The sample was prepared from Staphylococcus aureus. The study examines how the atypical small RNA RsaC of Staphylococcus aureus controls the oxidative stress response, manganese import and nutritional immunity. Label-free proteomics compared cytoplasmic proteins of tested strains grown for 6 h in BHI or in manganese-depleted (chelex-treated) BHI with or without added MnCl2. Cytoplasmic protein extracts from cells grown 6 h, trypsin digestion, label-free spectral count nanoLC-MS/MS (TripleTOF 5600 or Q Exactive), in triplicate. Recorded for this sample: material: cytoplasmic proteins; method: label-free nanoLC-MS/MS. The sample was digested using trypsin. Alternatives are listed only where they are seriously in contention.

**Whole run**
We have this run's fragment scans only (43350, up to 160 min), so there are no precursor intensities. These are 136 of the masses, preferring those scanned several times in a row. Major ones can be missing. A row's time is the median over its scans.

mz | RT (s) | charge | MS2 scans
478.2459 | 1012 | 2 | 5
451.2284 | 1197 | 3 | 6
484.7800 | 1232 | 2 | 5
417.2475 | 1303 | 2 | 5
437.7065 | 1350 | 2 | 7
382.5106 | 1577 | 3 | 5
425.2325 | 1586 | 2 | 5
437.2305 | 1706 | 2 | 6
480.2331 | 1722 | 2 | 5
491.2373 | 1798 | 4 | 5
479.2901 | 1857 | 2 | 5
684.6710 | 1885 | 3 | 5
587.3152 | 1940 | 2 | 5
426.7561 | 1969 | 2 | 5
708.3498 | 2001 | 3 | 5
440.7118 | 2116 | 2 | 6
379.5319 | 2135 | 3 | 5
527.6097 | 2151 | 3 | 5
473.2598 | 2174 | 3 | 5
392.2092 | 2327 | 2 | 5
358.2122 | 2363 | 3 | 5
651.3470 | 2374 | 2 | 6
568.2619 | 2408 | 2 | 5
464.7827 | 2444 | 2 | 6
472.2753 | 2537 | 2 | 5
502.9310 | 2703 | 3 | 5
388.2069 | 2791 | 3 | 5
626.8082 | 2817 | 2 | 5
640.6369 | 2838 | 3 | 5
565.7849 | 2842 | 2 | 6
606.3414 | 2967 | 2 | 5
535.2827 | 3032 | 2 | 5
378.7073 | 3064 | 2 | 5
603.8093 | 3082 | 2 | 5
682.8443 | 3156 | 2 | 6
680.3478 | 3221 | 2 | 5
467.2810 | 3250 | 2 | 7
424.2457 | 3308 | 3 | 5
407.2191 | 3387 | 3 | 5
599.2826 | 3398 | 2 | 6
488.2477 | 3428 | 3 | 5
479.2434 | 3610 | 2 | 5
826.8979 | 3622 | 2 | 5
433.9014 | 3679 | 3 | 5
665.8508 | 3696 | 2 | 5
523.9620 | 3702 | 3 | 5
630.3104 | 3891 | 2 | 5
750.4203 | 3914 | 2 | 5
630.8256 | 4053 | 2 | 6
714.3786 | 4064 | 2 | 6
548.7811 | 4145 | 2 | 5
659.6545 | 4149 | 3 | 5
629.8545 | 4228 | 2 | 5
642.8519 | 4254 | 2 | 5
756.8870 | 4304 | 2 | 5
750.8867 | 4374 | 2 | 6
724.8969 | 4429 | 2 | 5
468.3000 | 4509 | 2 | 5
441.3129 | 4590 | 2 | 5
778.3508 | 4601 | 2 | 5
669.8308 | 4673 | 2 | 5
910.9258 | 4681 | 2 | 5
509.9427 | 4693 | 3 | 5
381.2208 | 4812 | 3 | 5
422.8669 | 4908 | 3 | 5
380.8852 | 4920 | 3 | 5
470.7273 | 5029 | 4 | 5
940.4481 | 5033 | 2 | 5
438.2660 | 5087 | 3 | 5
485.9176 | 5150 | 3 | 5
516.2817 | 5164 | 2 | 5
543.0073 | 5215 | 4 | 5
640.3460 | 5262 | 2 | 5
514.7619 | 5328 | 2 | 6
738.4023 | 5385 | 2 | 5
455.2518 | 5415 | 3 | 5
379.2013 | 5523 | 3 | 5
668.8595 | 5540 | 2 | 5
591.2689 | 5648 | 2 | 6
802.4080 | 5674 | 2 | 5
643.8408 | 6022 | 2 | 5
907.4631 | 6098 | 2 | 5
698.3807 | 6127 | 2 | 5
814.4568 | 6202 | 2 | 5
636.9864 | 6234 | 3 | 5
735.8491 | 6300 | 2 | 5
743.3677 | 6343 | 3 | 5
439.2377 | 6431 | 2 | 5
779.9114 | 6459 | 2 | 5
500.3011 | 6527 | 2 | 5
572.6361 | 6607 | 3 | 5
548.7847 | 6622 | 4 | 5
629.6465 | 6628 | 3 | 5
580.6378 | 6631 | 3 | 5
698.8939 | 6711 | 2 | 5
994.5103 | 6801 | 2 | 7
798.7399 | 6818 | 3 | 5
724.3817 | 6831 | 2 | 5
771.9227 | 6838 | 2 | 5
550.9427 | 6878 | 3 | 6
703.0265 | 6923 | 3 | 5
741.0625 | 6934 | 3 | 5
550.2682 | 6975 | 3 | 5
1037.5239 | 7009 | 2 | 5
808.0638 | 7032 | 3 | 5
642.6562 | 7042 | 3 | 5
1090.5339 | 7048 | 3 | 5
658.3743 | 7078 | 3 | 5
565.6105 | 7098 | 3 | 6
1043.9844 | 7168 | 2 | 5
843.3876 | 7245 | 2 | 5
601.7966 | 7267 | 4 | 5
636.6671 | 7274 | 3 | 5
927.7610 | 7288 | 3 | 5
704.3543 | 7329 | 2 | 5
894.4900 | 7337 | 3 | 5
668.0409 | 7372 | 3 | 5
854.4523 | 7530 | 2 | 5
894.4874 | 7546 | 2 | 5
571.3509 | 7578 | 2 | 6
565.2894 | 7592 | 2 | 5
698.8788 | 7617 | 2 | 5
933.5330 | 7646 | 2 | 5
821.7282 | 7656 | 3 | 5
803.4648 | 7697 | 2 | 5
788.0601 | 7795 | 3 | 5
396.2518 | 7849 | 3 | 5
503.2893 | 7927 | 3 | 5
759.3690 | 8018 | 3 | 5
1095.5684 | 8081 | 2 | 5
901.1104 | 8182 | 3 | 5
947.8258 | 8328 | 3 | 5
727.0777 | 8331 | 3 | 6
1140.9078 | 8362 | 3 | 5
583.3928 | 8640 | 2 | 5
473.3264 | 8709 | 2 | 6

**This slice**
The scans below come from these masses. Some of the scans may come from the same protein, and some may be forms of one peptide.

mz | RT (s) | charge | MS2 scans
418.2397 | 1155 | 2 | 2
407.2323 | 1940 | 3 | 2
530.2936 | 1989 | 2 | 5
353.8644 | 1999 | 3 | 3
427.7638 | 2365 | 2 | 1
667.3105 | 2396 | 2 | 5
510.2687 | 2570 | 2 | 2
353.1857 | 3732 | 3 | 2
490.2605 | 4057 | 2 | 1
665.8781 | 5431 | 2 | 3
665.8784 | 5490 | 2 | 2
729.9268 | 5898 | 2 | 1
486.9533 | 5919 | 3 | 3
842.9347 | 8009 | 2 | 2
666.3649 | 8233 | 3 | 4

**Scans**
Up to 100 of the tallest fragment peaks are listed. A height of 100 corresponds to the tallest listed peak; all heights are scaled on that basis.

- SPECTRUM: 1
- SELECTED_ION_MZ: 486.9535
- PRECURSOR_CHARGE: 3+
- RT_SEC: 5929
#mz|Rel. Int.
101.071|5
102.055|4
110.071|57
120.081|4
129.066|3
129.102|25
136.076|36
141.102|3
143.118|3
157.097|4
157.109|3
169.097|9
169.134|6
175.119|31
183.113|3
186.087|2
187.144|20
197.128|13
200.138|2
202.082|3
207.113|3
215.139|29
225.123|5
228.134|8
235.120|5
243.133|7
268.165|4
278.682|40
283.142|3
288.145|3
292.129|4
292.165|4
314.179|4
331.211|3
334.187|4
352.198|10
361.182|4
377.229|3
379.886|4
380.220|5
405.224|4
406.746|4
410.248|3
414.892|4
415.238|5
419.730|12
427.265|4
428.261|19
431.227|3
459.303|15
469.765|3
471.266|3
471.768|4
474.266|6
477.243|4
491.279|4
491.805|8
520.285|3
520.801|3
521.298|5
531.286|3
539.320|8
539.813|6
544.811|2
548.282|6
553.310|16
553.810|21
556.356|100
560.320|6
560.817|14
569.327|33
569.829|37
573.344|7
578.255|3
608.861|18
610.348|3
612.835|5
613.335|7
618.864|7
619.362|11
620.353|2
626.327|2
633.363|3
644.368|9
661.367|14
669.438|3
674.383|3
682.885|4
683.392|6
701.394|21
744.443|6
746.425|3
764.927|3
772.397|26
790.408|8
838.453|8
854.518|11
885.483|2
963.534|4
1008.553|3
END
Candidates:
  ELAYKGQIPGVRK	99%
From: Small ribosomal subunit protein uS14B (rpsZ, P66411)
Fragment annotation: 556.36 y5 | 278.68 y5^2 | 136.08 imm. Y | 215.14 a2 | 772.40 b7-H2O | 129.10 y1-H2O | 608.86 y11^2 | 459.30 y4 | 854.52 y8 | 790.41 b7 | 491.81 y9^2 | 573.34 y10^2 | 243.13 b2 | 101.07 imm. Q | 225.12 b2-H2O | 268.17 internal-IPG | 427.27 internal-KGQI | 314.18 internal-KGQ | 102.06 a1 | 477.24 internal-YKGQ | 669.44 y6 | 410.25 internal-PGVR | 520.29 b10-H2O^2 | 885.48 b8-H2O
Another precursor seems to contribute: TLHPAVHGGILADR (3+), giving 175.12 y1 | 352.20 b3 | 361.18 y3 | 474.27 y4 | 644.37 y6 | 701.39 y7 | 838.45 y8 | 1008.55 y10

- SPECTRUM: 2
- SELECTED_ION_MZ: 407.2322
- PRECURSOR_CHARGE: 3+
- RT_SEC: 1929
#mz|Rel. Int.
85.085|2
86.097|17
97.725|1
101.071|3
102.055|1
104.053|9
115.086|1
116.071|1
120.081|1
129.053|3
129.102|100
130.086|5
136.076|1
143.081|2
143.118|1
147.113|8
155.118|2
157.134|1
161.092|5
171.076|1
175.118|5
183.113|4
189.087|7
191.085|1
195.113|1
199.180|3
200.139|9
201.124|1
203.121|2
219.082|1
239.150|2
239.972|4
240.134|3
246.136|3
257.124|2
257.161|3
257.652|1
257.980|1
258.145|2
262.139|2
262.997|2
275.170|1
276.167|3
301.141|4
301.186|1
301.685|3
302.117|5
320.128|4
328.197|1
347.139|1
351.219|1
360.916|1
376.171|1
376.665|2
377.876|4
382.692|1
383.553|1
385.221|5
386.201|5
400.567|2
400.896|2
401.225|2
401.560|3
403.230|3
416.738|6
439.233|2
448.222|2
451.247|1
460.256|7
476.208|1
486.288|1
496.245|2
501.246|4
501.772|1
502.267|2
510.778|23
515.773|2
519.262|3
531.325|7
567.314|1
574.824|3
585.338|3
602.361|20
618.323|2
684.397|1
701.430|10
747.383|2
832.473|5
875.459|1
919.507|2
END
Candidates:
  AKTSMVAKQQK	99%
From: Small ribosomal subunit protein uS14B (rpsZ, P66411)
Fragment annotation: 129.10 y1-H2O | 510.78 y9^2 | 602.36 y5 | 701.43 y6 | 200.14 b2 | 104.05 imm. M | 147.11 y1 | 460.26 y8^2 | 531.33 y4 | 416.74 y7^2 | 832.47 y7 | 385.22 y3-H2O | 130.09 y1-NH3 | 386.20 y3-NH3 | 302.12 internal-TSM-H2O | 183.11 b2-NH3 | 320.13 internal-TSM | 501.25 b5-H2O | 101.07 imm. Q | 257.16 y2-H2O | 403.23 y3 | 519.26 b5 | 574.82 y10^2 | 301.69 y5^2 | 585.34 y5-NH3 | 401.56 prec-NH3^3 | 919.51 y8 | 401.23 prec-H2O^3 | 502.27 y9-NH3^2 | 258.15 y2-NH3 | 618.32 b6 | 448.22 internal-KTSM | 383.55 y10^3 | 501.77 y9-H2O^2 | 351.22 y6^2 | 257.65 y4-NH3^2 | 328.20 internal-AKQ | 684.40 y6-NH3 | 275.17 y2 | 451.25 y8-H2O^2 | 301.19 b3

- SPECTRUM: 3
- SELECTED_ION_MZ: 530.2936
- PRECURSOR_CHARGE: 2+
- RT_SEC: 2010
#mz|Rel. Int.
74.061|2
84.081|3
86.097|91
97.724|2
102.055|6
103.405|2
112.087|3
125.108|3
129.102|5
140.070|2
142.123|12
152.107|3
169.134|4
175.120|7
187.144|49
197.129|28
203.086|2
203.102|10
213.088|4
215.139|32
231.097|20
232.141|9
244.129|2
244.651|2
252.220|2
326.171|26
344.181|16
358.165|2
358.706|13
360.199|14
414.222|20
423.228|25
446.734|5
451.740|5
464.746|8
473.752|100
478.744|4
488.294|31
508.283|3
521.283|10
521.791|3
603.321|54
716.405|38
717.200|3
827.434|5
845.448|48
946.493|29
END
Candidates:
  ITEIDKQGR	99%
From: Polyribonucleotide nucleotidyltransferase (pnp, Q99UJ8)
Fragment annotation: 473.75 y8^2 | 86.10 imm. L/I | 603.32 y5 | 187.14 a2 | 845.45 y7 | 716.41 y6 | 215.14 b2 | 488.29 y4 | 946.49 y8 | 197.13 b2-H2O | 326.17 b3-H2O | 423.23 y7^2 | 414.22 y7-H2O^2 | 231.10 internal-TE | 344.18 b3 | 360.20 y3 | 358.71 y6^2 | 203.10 internal-TE-CO | 232.14 y2 | 464.75 y8-H2O^2 | 175.12 y1 | 102.06 imm. E | 827.43 y7-H2O | 213.09 internal-TE-H2O | 84.08 imm. K-NH3 | 112.09 imm. R-NH3 | 74.06 imm. T | 244.65 y4^2 | 244.13 internal-DK

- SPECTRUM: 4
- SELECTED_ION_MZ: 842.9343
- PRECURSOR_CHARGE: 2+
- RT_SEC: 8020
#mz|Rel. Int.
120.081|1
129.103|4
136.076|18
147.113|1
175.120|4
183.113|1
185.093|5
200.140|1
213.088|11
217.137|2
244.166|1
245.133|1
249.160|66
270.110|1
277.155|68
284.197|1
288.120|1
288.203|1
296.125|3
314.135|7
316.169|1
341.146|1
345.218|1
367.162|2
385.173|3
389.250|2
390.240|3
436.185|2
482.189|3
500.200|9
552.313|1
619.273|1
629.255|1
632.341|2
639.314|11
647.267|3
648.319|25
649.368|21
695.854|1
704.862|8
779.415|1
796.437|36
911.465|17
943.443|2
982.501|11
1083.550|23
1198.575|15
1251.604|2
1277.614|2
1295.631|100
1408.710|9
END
Candidates:
  YIIPDTADFPYTIR	99%
From: Polyribonucleotide nucleotidyltransferase (pnp, Q99UJ8)
Fragment annotation: 1295.63 y11 | 277.16 b2 | 249.16 a2 | 796.44 y6 | 648.32 y11^2 | 1083.55 y9 | 649.37 y5 | 136.08 imm. Y | 911.47 y7 | 1198.58 y10 | 982.50 y8 | 213.09 internal-PD | 639.31 y11-H2O^2 | 1408.71 y12 | 500.20 internal-PDTAD | 704.86 y12^2 | 314.14 internal-PDT | 185.09 internal-PD-CO | 175.12 y1 | 390.24 b3 | 385.17 internal-PDTA | 647.27 internal-PDTADF | 296.13 internal-PDT-H2O | 632.34 y5-NH3 | 389.25 y3 | 1277.61 y11-H2O | 288.20 y2 | 270.11 internal-DTA-H2O | 552.31 y4 | 695.85 y12-H2O^2 | 120.08 imm. F | 779.42 y6-NH3 | 288.12 internal-DTA

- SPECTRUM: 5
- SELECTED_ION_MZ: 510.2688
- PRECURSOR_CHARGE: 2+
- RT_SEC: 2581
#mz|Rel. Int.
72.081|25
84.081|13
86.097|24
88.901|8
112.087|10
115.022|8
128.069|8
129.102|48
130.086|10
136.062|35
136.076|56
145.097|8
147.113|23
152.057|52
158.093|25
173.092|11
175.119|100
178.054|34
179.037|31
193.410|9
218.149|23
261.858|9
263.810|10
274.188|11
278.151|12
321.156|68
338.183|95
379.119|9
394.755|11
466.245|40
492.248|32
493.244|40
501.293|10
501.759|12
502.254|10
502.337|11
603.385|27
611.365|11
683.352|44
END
Candidates: not identified

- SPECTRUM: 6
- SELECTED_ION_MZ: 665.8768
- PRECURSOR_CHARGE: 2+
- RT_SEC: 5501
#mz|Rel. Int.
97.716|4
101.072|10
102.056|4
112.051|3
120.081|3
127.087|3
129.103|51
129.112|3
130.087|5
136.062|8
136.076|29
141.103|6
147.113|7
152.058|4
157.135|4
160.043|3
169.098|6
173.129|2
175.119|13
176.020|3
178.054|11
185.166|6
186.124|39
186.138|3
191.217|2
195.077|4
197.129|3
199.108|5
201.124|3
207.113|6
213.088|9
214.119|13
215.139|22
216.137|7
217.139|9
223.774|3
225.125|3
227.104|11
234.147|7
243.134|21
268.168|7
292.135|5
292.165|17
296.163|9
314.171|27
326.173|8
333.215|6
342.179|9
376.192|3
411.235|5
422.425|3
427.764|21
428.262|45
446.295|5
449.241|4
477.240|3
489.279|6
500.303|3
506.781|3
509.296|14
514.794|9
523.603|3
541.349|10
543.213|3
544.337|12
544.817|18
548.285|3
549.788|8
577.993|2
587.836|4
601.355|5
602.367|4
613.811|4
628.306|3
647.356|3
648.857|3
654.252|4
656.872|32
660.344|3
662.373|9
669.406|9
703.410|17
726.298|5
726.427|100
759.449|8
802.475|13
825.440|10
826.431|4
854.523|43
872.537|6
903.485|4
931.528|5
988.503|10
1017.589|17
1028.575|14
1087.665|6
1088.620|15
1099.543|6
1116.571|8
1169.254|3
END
Against scan 1, this peptide measures about 128.10 Da lighter. The peaks in common include scan 1's b2. Shifted by that mass, divided by the ion's charge: scan 1's y5 to 428.26 (y4 here), y6 to 541.35 (y5 here), y8 to 726.43 (y7 here), y9^2 to 427.76 (y8^2 here), y10^2 to 509.30 (y9^2 here).
Candidates:
  ELAYKGQIPGVR	99%
From: Small ribosomal subunit protein uS14B (rpsZ, P66411)
Fragment annotation: 726.43 y7 | 428.26 y4 | 854.52 y8 | 186.12 internal-KG | 656.87 prec-H2O^2 | 136.08 imm. Y | 314.17 b3 | 215.14 a2 | 427.76 y8^2 | 243.13 b2 | 544.82 y10^2 | 292.17 internal-YK | 1017.59 y9 | 1088.62 y10 | 509.30 y9^2 | 175.12 y1 | 101.07 imm. Q | 541.35 y5 | 296.16 b3-H2O | 669.41 y6 | 268.17 internal-IPG | 601.36 y11^2 | 411.24 y4-NH3 | 903.49 b8 | 102.06 a1 | 449.24 a4 | 477.24 b4 | 225.13 b2-H2O
Another precursor seems to contribute: NVQYYTDIVSK (2+), giving 147.11 y1 | 214.12 b2 | 234.15 y2 | 333.22 y3 | 342.18 b3 | 446.30 y4 | 662.37 y6 | 825.44 y7 | 988.50 y8

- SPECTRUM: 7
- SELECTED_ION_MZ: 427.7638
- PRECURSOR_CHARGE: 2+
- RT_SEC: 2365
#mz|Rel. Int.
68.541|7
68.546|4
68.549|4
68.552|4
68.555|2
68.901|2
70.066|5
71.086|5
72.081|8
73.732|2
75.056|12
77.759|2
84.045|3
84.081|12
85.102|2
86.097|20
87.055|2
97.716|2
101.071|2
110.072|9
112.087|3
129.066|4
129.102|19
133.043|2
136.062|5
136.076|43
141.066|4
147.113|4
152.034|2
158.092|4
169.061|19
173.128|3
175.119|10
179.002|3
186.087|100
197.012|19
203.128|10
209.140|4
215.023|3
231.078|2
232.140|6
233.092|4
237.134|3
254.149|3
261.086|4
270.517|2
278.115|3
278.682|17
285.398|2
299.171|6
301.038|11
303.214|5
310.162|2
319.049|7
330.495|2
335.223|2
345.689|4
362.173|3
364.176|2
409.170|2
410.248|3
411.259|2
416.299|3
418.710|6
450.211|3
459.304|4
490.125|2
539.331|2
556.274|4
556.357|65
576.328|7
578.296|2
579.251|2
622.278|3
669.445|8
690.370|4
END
Relative to scan 1, the neutral mass is about 604.33 Da lighter. Recurring here: that scan's y4, y5, y5^2 and y6. Shifted by that mass: that scan's b7 to 186.09 (b2 here).
Candidates:
  GQIPGVRK	99%
From: Small ribosomal subunit protein uS14B (rpsZ, P66411)
Fragment annotation: 186.09 b2 | 556.36 y5 | 86.10 imm. L/I | 129.10 y1-H2O | 169.06 b2-NH3 | 278.68 y5^2 | 84.08 imm. K-NH3 | 669.45 y6 | 72.08 imm. V | 299.17 b3 | 303.21 y2 | 70.07 imm. P | 459.30 y4 | 147.11 y1 | 158.09 a2 | 112.09 imm. R-NH3 | 84.05 imm. Q-NH3 | 254.15 internal-PGV | 101.07 imm. Q | 539.33 y5-NH3 | 335.22 y6^2

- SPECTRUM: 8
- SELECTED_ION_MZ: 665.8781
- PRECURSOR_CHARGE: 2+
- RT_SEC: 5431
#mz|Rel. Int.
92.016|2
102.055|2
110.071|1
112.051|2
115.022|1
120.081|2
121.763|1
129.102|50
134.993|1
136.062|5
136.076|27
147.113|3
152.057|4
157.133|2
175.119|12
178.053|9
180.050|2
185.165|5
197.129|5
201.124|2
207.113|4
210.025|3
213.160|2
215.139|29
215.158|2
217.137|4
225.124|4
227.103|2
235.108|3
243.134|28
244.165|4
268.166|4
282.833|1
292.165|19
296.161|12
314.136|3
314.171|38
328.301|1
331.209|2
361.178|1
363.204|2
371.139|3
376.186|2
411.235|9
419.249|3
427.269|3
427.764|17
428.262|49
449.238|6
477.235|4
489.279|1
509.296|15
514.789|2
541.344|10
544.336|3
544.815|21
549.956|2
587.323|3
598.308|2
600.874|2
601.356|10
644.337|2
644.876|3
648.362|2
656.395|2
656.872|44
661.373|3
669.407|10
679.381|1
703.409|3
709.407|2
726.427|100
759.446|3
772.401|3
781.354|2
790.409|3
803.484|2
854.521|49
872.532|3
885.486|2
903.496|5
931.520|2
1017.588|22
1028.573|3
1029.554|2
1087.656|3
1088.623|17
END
Same precursor as scan 6. Shared peaks include that scan's y7, y8, y8^2, y9, y9^2, y10, y10^2 and y11^2.
Candidates:
  ELAYKGQIPGVR	99%
From: Small ribosomal subunit protein uS14B (rpsZ, P66411)
Fragment annotation: 726.43 y7 | 428.26 y4 | 854.52 y8 | 656.87 prec-H2O^2 | 314.17 b3 | 215.14 a2 | 243.13 b2 | 136.08 imm. Y | 1017.59 y9 | 544.82 y10^2 | 292.17 internal-YK | 1088.62 y10 | 427.76 y8^2 | 509.30 y9^2 | 296.16 b3-H2O | 175.12 y1 | 541.34 y5 | 669.41 y6 | 601.36 y11^2 | 411.24 y4-NH3 | 449.24 a4 | 903.50 b8 | 268.17 internal-IPG | 225.12 b2-H2O | 477.24 b4 | 207.11 internal-AY-CO | 790.41 b7 | 587.32 b5-H2O | 427.27 internal-KGQI | 235.11 internal-AY | 772.40 b7-H2O | 419.25 y8-NH3^2 | 885.49 b8-H2O | 102.06 a1 | 644.34 b6-H2O | 331.21 y3 | 363.20 internal-AYK
Another precursor seems to contribute: ETAPEVTLLNSR (2+), giving 489.28 y4 | 703.41 y6 | 931.52 y8 | 1028.57 y9

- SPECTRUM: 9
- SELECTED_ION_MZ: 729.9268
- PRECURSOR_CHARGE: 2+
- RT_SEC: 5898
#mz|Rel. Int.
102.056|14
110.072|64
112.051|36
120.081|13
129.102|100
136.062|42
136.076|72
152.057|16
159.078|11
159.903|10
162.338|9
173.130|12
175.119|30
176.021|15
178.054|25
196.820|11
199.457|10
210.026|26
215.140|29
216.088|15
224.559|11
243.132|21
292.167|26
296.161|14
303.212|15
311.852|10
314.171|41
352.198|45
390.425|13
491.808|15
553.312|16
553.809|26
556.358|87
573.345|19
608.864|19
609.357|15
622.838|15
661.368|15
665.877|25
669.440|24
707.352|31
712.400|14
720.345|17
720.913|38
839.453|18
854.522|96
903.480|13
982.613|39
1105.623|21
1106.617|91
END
The same neutral mass as scan 1, in a different charge state. Recurring here: scan 1's b2, y5, y6, y8, y9^2, y10^2 and y11^2.
Candidates:
  ELAYKGQIPGVRK	99%
From: Small ribosomal subunit protein uS14B (rpsZ, P66411)
Fragment annotation: 129.10 y1-H2O | 854.52 y8 | 556.36 y5 | 136.08 imm. Y | 314.17 b3 | 982.61 y9 | 720.91 prec-H2O^2 | 215.14 a2 | 669.44 y6 | 243.13 b2 | 573.35 y10^2 | 608.86 y11^2 | 303.21 y2 | 491.81 y9^2 | 102.06 a1 | 296.16 b3-H2O | 903.48 b8

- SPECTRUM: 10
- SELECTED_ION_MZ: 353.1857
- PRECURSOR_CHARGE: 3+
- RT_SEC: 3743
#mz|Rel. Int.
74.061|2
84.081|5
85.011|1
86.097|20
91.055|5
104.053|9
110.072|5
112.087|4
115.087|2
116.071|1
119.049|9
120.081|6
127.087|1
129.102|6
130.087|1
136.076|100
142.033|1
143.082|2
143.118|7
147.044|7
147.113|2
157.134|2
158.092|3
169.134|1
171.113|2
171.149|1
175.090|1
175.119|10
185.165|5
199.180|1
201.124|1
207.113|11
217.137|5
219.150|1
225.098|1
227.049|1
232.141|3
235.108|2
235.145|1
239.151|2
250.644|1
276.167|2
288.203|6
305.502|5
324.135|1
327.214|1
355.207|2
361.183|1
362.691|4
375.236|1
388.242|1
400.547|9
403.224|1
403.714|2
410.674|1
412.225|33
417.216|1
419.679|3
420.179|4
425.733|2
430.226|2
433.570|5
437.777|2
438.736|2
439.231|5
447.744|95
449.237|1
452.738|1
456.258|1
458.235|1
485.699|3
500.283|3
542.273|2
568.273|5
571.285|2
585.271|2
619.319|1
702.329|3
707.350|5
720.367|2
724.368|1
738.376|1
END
Candidates:
  YAVREYTR	99%
From: Small ribosomal subunit protein uS14B (rpsZ, P66411)
Fragment annotation: 136.08 imm. Y | 447.74 y7^2 | 412.23 y6^2 | 207.11 a2 | 175.12 y1 | 143.12 internal-AV-CO | 439.23 y3 | 707.35 y5-NH3 | 568.27 y4 | 362.69 y5^2 | 112.09 imm. R-NH3 | 158.09 y1-NH3 | 235.11 b2 | 171.11 internal-AV | 438.74 y7-H2O^2 | 403.71 y6-NH3^2 | 276.17 y2 | 74.06 imm. T | 327.21 internal-AVR | 724.37 y5 | 456.26 internal-AVRE | 403.22 y6-H2O^2 | 619.32 b5

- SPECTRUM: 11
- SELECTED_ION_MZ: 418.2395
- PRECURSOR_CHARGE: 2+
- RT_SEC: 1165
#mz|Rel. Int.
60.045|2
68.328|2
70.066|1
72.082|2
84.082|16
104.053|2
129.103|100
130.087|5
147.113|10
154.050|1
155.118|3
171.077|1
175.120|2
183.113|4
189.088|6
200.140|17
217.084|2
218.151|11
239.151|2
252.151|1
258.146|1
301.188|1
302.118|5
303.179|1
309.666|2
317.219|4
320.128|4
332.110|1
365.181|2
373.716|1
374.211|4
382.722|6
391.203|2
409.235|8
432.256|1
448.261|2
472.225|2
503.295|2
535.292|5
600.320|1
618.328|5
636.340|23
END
Compared with scan 2, the neutral mass is about 384.21 Da lighter. Shared peaks include scan 2's b2, b3, b6 and y1. Moved by the same mass, divided by the ion's charge: scan 2's y5 to 218.15 (y2 here), y6 to 317.22 (y3 here), y7 to 448.26 (y4 here), y8 to 535.29 (y5 here), y10^2 to 382.72 (y7^2 here).
Candidates:
  AKTSMVAK	99%
From: Small ribosomal subunit protein uS14B (rpsZ, P66411)
Fragment annotation: 129.10 y1-H2O | 636.34 y6 | 200.14 b2 | 84.08 imm. K-NH3 | 218.15 y2 | 147.11 y1 | 409.24 prec-H2O^2 | 189.09 internal-TS | 382.72 y7^2 | 618.33 b6 | 130.09 y1-NH3 | 302.12 internal-TSM-H2O | 535.29 y5 | 320.13 internal-TSM | 317.22 y3 | 374.21 y7-NH3^2 | 183.11 b2-NH3 | 72.08 imm. V | 104.05 imm. M | 309.67 b6^2 | 448.26 y4 | 60.05 imm. S | 301.19 b3 | 171.08 internal-TS-H2O | 373.72 y7-H2O^2 | 600.32 b6-H2O

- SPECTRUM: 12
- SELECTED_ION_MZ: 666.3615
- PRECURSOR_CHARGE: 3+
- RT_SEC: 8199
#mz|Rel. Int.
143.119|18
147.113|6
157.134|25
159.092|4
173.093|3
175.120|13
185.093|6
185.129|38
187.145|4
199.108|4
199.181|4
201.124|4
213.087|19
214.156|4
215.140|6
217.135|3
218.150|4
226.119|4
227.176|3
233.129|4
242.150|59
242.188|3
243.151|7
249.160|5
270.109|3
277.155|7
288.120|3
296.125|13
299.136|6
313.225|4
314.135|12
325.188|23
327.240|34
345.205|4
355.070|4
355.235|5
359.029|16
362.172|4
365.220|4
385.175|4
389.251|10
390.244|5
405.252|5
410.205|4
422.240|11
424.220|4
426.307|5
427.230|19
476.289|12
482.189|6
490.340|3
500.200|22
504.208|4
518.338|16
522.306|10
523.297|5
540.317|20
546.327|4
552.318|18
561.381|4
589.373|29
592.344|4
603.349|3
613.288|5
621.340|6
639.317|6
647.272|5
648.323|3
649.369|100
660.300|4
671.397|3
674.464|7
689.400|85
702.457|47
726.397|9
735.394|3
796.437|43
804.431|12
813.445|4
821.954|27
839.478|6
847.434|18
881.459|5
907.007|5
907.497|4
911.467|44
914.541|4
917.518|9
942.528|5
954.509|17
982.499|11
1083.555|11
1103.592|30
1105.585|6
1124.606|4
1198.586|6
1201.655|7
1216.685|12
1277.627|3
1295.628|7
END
Against scan 4, this peptide measures about 312.21 Da heavier. The peaks in common include that scan's y5, y6, y7, y8, y9, y10, y11 and y11^2. Moved by the same mass: scan 4's b2 to 589.37 (b5 here), b3 to 702.46 (b6 here).
Candidates:
  ALKYIIPDTADFPYTIR	99%
From: Polyribonucleotide nucleotidyltransferase (pnp, Q99UJ8)
Fragment annotation: 649.37 y5 | 702.46 b6 | 911.47 y7 | 796.44 y6 | 185.13 b2 | 589.37 b5 | 157.13 a2 | 325.19 y5^2 | 500.20 internal-PDTAD | 552.32 y4 | 518.34 internal-LKYI | 296.13 internal-PDT-H2O | 175.12 y1 | 314.14 internal-PDT | 476.29 b4 | 1083.56 y9 | 982.50 y8 | 389.25 y3 | 674.46 a6 | 1201.66 b11 | 1295.63 y11 | 1198.59 y10 | 639.32 y11-H2O^2 | 647.27 internal-PDTADF | 405.25 internal-LKY | 313.23 b3 | 561.38 a5 | 914.54 b8 | 362.17 internal-PYT | 385.18 internal-PDTA | 648.32 y11^2 | 288.12 internal-DTA | 270.11 internal-DTA-H2O | 1277.63 y11-H2O
Another precursor seems to contribute: IAGIPSNKIWLDPGIGFAK (3+), giving 147.11 y1 | 218.15 y2 | 242.15 b3 | 355.24 b4 | 365.22 y3 | 422.24 y4 | 592.34 y6 | 689.40 y7 | 804.43 y8 | 917.52 y9 | 1103.59 y10 | 1216.69 y11

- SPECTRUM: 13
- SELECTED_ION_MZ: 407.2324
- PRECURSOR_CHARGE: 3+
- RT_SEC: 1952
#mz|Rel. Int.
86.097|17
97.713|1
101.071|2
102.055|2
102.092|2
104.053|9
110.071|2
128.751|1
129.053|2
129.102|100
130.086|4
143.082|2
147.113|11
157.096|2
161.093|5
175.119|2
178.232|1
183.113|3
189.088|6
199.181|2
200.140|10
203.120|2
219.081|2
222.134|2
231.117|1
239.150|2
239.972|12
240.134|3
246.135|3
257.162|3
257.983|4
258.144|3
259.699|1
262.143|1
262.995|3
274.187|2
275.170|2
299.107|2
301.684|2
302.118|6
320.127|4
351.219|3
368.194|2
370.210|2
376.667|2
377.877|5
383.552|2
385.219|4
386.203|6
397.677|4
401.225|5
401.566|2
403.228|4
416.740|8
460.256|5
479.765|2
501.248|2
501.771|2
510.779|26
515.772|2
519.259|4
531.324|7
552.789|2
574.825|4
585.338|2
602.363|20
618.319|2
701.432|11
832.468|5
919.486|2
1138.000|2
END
Same precursor as scan 2 and at about the same time. Recurring here: that scan's y6, y6^2, y7, y7^2, y8^2, y9^2, y10^2 and y10^3.
Candidates:
  AKTSMVAKQQK	99%
From: Small ribosomal subunit protein uS14B (rpsZ, P66411)
Fragment annotation: 129.10 y1-H2O | 510.78 y9^2 | 602.36 y5 | 701.43 y6 | 147.11 y1 | 200.14 b2 | 104.05 imm. M | 416.74 y7^2 | 531.32 y4 | 302.12 internal-TSM-H2O | 189.09 internal-TS | 386.20 y3-NH3 | 460.26 y8^2 | 161.09 internal-TS-CO | 401.23 prec-H2O^3 | 832.47 y7 | 130.09 y1-NH3 | 320.13 internal-TSM | 519.26 b5 | 385.22 y3-H2O | 574.83 y10^2 | 403.23 y3 | 351.22 y6^2 | 257.16 y2-H2O | 183.11 b2-NH3 | 258.14 y2-NH3 | 501.25 b5-H2O | 585.34 y5-NH3 | 275.17 y2 | 501.77 y9-H2O^2 | 219.08 internal-SM | 618.32 b6 | 383.55 y10^3 | 101.07 imm. Q | 301.68 y5^2 | 203.12 internal-MV-CO | 370.21 b4-H2O | 231.12 internal-MV

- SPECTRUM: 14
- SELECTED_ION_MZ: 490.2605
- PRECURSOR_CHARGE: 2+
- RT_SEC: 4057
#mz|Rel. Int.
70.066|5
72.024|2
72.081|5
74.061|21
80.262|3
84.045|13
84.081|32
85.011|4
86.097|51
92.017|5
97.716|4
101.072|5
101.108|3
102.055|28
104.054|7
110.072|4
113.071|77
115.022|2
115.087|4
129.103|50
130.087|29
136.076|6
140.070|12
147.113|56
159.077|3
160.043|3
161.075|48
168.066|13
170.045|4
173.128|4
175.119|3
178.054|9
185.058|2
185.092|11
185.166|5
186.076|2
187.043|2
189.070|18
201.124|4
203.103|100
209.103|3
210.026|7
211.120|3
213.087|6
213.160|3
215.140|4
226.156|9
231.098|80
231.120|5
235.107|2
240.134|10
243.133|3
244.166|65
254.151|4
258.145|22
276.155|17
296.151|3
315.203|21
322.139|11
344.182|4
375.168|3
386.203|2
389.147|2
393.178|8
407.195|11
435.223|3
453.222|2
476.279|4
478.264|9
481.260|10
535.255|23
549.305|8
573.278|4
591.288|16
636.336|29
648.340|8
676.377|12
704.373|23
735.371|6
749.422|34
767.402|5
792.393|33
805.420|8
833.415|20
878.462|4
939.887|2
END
Candidates:
  TELSAYAPK	99%
From: Polyribonucleotide nucleotidyltransferase (pnp, Q99UJ8)
Fragment annotation: 203.10 a2 | 231.10 b2 | 244.17 y2 | 147.11 y1 | 86.10 imm. L/I | 129.10 y1-H2O | 749.42 y7 | 84.08 imm. K-NH3 | 636.34 y6 | 130.09 y1-NH3 | 102.06 imm. E | 74.06 a1 | 315.20 y3 | 84.05 imm. E-H2O | 322.14 internal-SAY | 478.26 y4 | 226.16 y2-H2O | 393.18 internal-SAYA | 549.31 y5 | 136.08 imm. Y | 213.09 b2-H2O | 70.07 imm. P | 231.12 y4-NH3^2 | 878.46 y8 | 344.18 b3 | 215.14 internal-EL-CO | 201.12 internal-LS | 173.13 internal-LS-CO | 159.08 internal-SA | 435.22 internal-LSAY | 243.13 internal-EL | 101.11 imm. K | 235.11 internal-AY
Another precursor seems to contribute: GMGSLGAMEK (2+), giving 189.07 b2 | 276.16 y2 | 407.20 y3 | 535.26 y5 | 648.34 y6 | 735.37 y7 | 792.39 y8

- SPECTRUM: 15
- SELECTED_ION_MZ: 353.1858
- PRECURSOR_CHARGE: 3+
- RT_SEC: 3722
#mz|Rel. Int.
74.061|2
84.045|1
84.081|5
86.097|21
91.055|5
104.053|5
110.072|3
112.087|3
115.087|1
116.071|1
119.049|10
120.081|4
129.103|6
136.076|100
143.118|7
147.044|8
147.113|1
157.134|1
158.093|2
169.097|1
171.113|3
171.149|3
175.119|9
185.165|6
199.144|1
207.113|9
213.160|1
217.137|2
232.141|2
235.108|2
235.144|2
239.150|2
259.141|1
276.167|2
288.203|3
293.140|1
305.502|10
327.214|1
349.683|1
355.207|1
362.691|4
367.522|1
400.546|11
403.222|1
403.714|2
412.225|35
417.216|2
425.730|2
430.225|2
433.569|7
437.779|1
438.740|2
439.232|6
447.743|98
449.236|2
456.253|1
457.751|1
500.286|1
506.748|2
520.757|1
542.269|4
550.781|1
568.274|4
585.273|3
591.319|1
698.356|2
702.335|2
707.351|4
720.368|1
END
Same precursor as scan 10 and at about the same time. Recurring here: that scan's b2, y1, y2, y3, y4, y5^2, y6^2 and y7^2.
Candidates:
  YAVREYTR	99%
From: Small ribosomal subunit protein uS14B (rpsZ, P66411)
Fragment annotation: 136.08 imm. Y | 447.74 y7^2 | 412.23 y6^2 | 207.11 a2 | 175.12 y1 | 143.12 internal-AV-CO | 439.23 y3 | 707.35 y5-NH3 | 362.69 y5^2 | 568.27 y4 | 112.09 imm. R-NH3 | 171.11 internal-AV | 158.09 y1-NH3 | 403.71 y6-NH3^2 | 438.74 y7-H2O^2 | 276.17 y2 | 74.06 imm. T | 235.11 b2 | 403.22 y6-H2O^2 | 456.25 internal-AVRE | 327.21 internal-AVR | 259.14 y2-NH3 | 84.05 imm. E-H2O

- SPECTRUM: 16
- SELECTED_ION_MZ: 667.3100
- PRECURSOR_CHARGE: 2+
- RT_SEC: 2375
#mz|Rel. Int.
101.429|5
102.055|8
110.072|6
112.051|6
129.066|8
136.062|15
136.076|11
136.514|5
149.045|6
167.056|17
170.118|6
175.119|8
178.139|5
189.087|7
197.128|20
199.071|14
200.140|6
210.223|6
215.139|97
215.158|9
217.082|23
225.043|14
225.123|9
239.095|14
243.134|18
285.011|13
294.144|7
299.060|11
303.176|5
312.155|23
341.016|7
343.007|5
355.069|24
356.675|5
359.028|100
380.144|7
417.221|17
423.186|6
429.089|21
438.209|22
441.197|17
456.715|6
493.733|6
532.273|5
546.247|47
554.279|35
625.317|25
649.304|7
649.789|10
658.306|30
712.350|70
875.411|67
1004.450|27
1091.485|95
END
Candidates:
  EISEYSAHNQR	99%
From: GTP cyclohydrolase FolE2 (folE2, Q99W43)
Fragment annotation: 215.14 a2 | 1091.49 y9 | 712.35 y6 | 875.41 y7 | 546.25 y9^2 | 554.28 y4 | 658.31 prec-H2O^2 | 1004.45 y8 | 625.32 y5 | 217.08 internal-SE | 312.16 b3-H2O | 438.21 y7^2 | 243.13 b2 | 417.22 y3 | 441.20 b4-H2O | 199.07 internal-SE-H2O | 136.08 imm. Y | 225.12 b2-H2O | 102.06 a1 | 175.12 y1 | 380.14 internal-SEY | 189.09 internal-SE-CO | 110.07 imm. H | 356.68 y6^2 | 303.18 y2

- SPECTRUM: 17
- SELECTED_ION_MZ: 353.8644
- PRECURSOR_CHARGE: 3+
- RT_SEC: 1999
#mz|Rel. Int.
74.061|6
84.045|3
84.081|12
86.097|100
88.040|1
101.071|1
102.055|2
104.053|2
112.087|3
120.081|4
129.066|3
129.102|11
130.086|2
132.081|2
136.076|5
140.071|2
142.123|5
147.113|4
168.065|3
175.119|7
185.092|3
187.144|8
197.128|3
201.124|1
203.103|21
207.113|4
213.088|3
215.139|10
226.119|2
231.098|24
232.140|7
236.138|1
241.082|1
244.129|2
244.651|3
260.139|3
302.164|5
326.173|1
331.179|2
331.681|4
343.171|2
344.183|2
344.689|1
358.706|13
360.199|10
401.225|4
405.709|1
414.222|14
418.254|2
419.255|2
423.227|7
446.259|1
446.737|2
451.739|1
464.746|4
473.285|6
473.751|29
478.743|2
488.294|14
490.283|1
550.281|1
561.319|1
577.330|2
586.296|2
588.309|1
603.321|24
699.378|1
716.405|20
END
Same neutral mass as scan 3, in a different charge state and at about the same time. Shared peaks include scan 3's y3, y4, y4^2, y5, y6, y6^2, y7^2 and y8^2.
Candidates:
  ITEIDKQGR	99%
From: Polyribonucleotide nucleotidyltransferase (pnp, Q99UJ8)
Fragment annotation: 86.10 imm. L/I | 473.75 y8^2 | 603.32 y5 | 231.10 internal-TE | 203.10 internal-TE-CO | 716.41 y6 | 414.22 y7-H2O^2 | 488.29 y4 | 358.71 y6^2 | 84.08 imm. K-NH3 | 360.20 y3 | 215.14 b2 | 187.14 a2 | 232.14 y2 | 423.23 y7^2 | 175.12 y1 | 74.06 imm. T | 302.16 y5^2 | 464.75 y8-H2O^2 | 197.13 b2-H2O | 244.65 y4^2 | 84.05 imm. E-H2O | 112.09 imm. R-NH3 | 213.09 internal-TE-H2O | 102.06 imm. E | 244.13 internal-DK | 344.18 b3 | 343.17 y3-NH3 | 586.30 y5-NH3 | 699.38 y6-NH3 | 101.07 imm. Q | 88.04 imm. D | 326.17 b3-H2O | 236.14 y4-NH3^2

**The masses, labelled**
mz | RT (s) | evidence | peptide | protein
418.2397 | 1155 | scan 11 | AKTSMVAK | rpsZ
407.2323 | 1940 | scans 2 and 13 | AKTSMVAKQQK | rpsZ
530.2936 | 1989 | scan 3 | ITEIDKQGR | pnp
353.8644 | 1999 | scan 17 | ITEIDKQGR | pnp
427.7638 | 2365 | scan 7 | GQIPGVRK | rpsZ
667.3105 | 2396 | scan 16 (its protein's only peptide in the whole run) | EISEYSAHNQR | folE2 (rests on one peptide)
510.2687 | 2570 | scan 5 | unlabelled | -
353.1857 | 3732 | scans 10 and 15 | YAVREYTR | rpsZ
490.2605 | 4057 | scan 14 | TELSAYAPK | pnp
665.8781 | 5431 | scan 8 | ELAYKGQIPGVR | rpsZ
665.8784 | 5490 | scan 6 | ELAYKGQIPGVR | rpsZ
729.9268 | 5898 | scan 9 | ELAYKGQIPGVRK | rpsZ
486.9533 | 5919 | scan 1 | ELAYKGQIPGVRK | rpsZ
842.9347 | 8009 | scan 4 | YIIPDTADFPYTIR | pnp
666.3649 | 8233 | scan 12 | ALKYIIPDTADFPYTIR | pnp

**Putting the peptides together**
- Scans 1, 2, 6, 7, 8, 9, 10, 11, 13 and 15: 6 peptides of Small ribosomal subunit protein uS14B (rpsZ, P66411). These scans cover residues 2-12, 16-23 and 46-58 of its 61 residues.
- Scans 3, 4, 12, 14 and 17: 4 peptides of Polyribonucleotide nucleotidyltransferase (pnp, Q99UJ8). These scans cover residues 414-430, 550-558 and 680-688 of its 698 residues.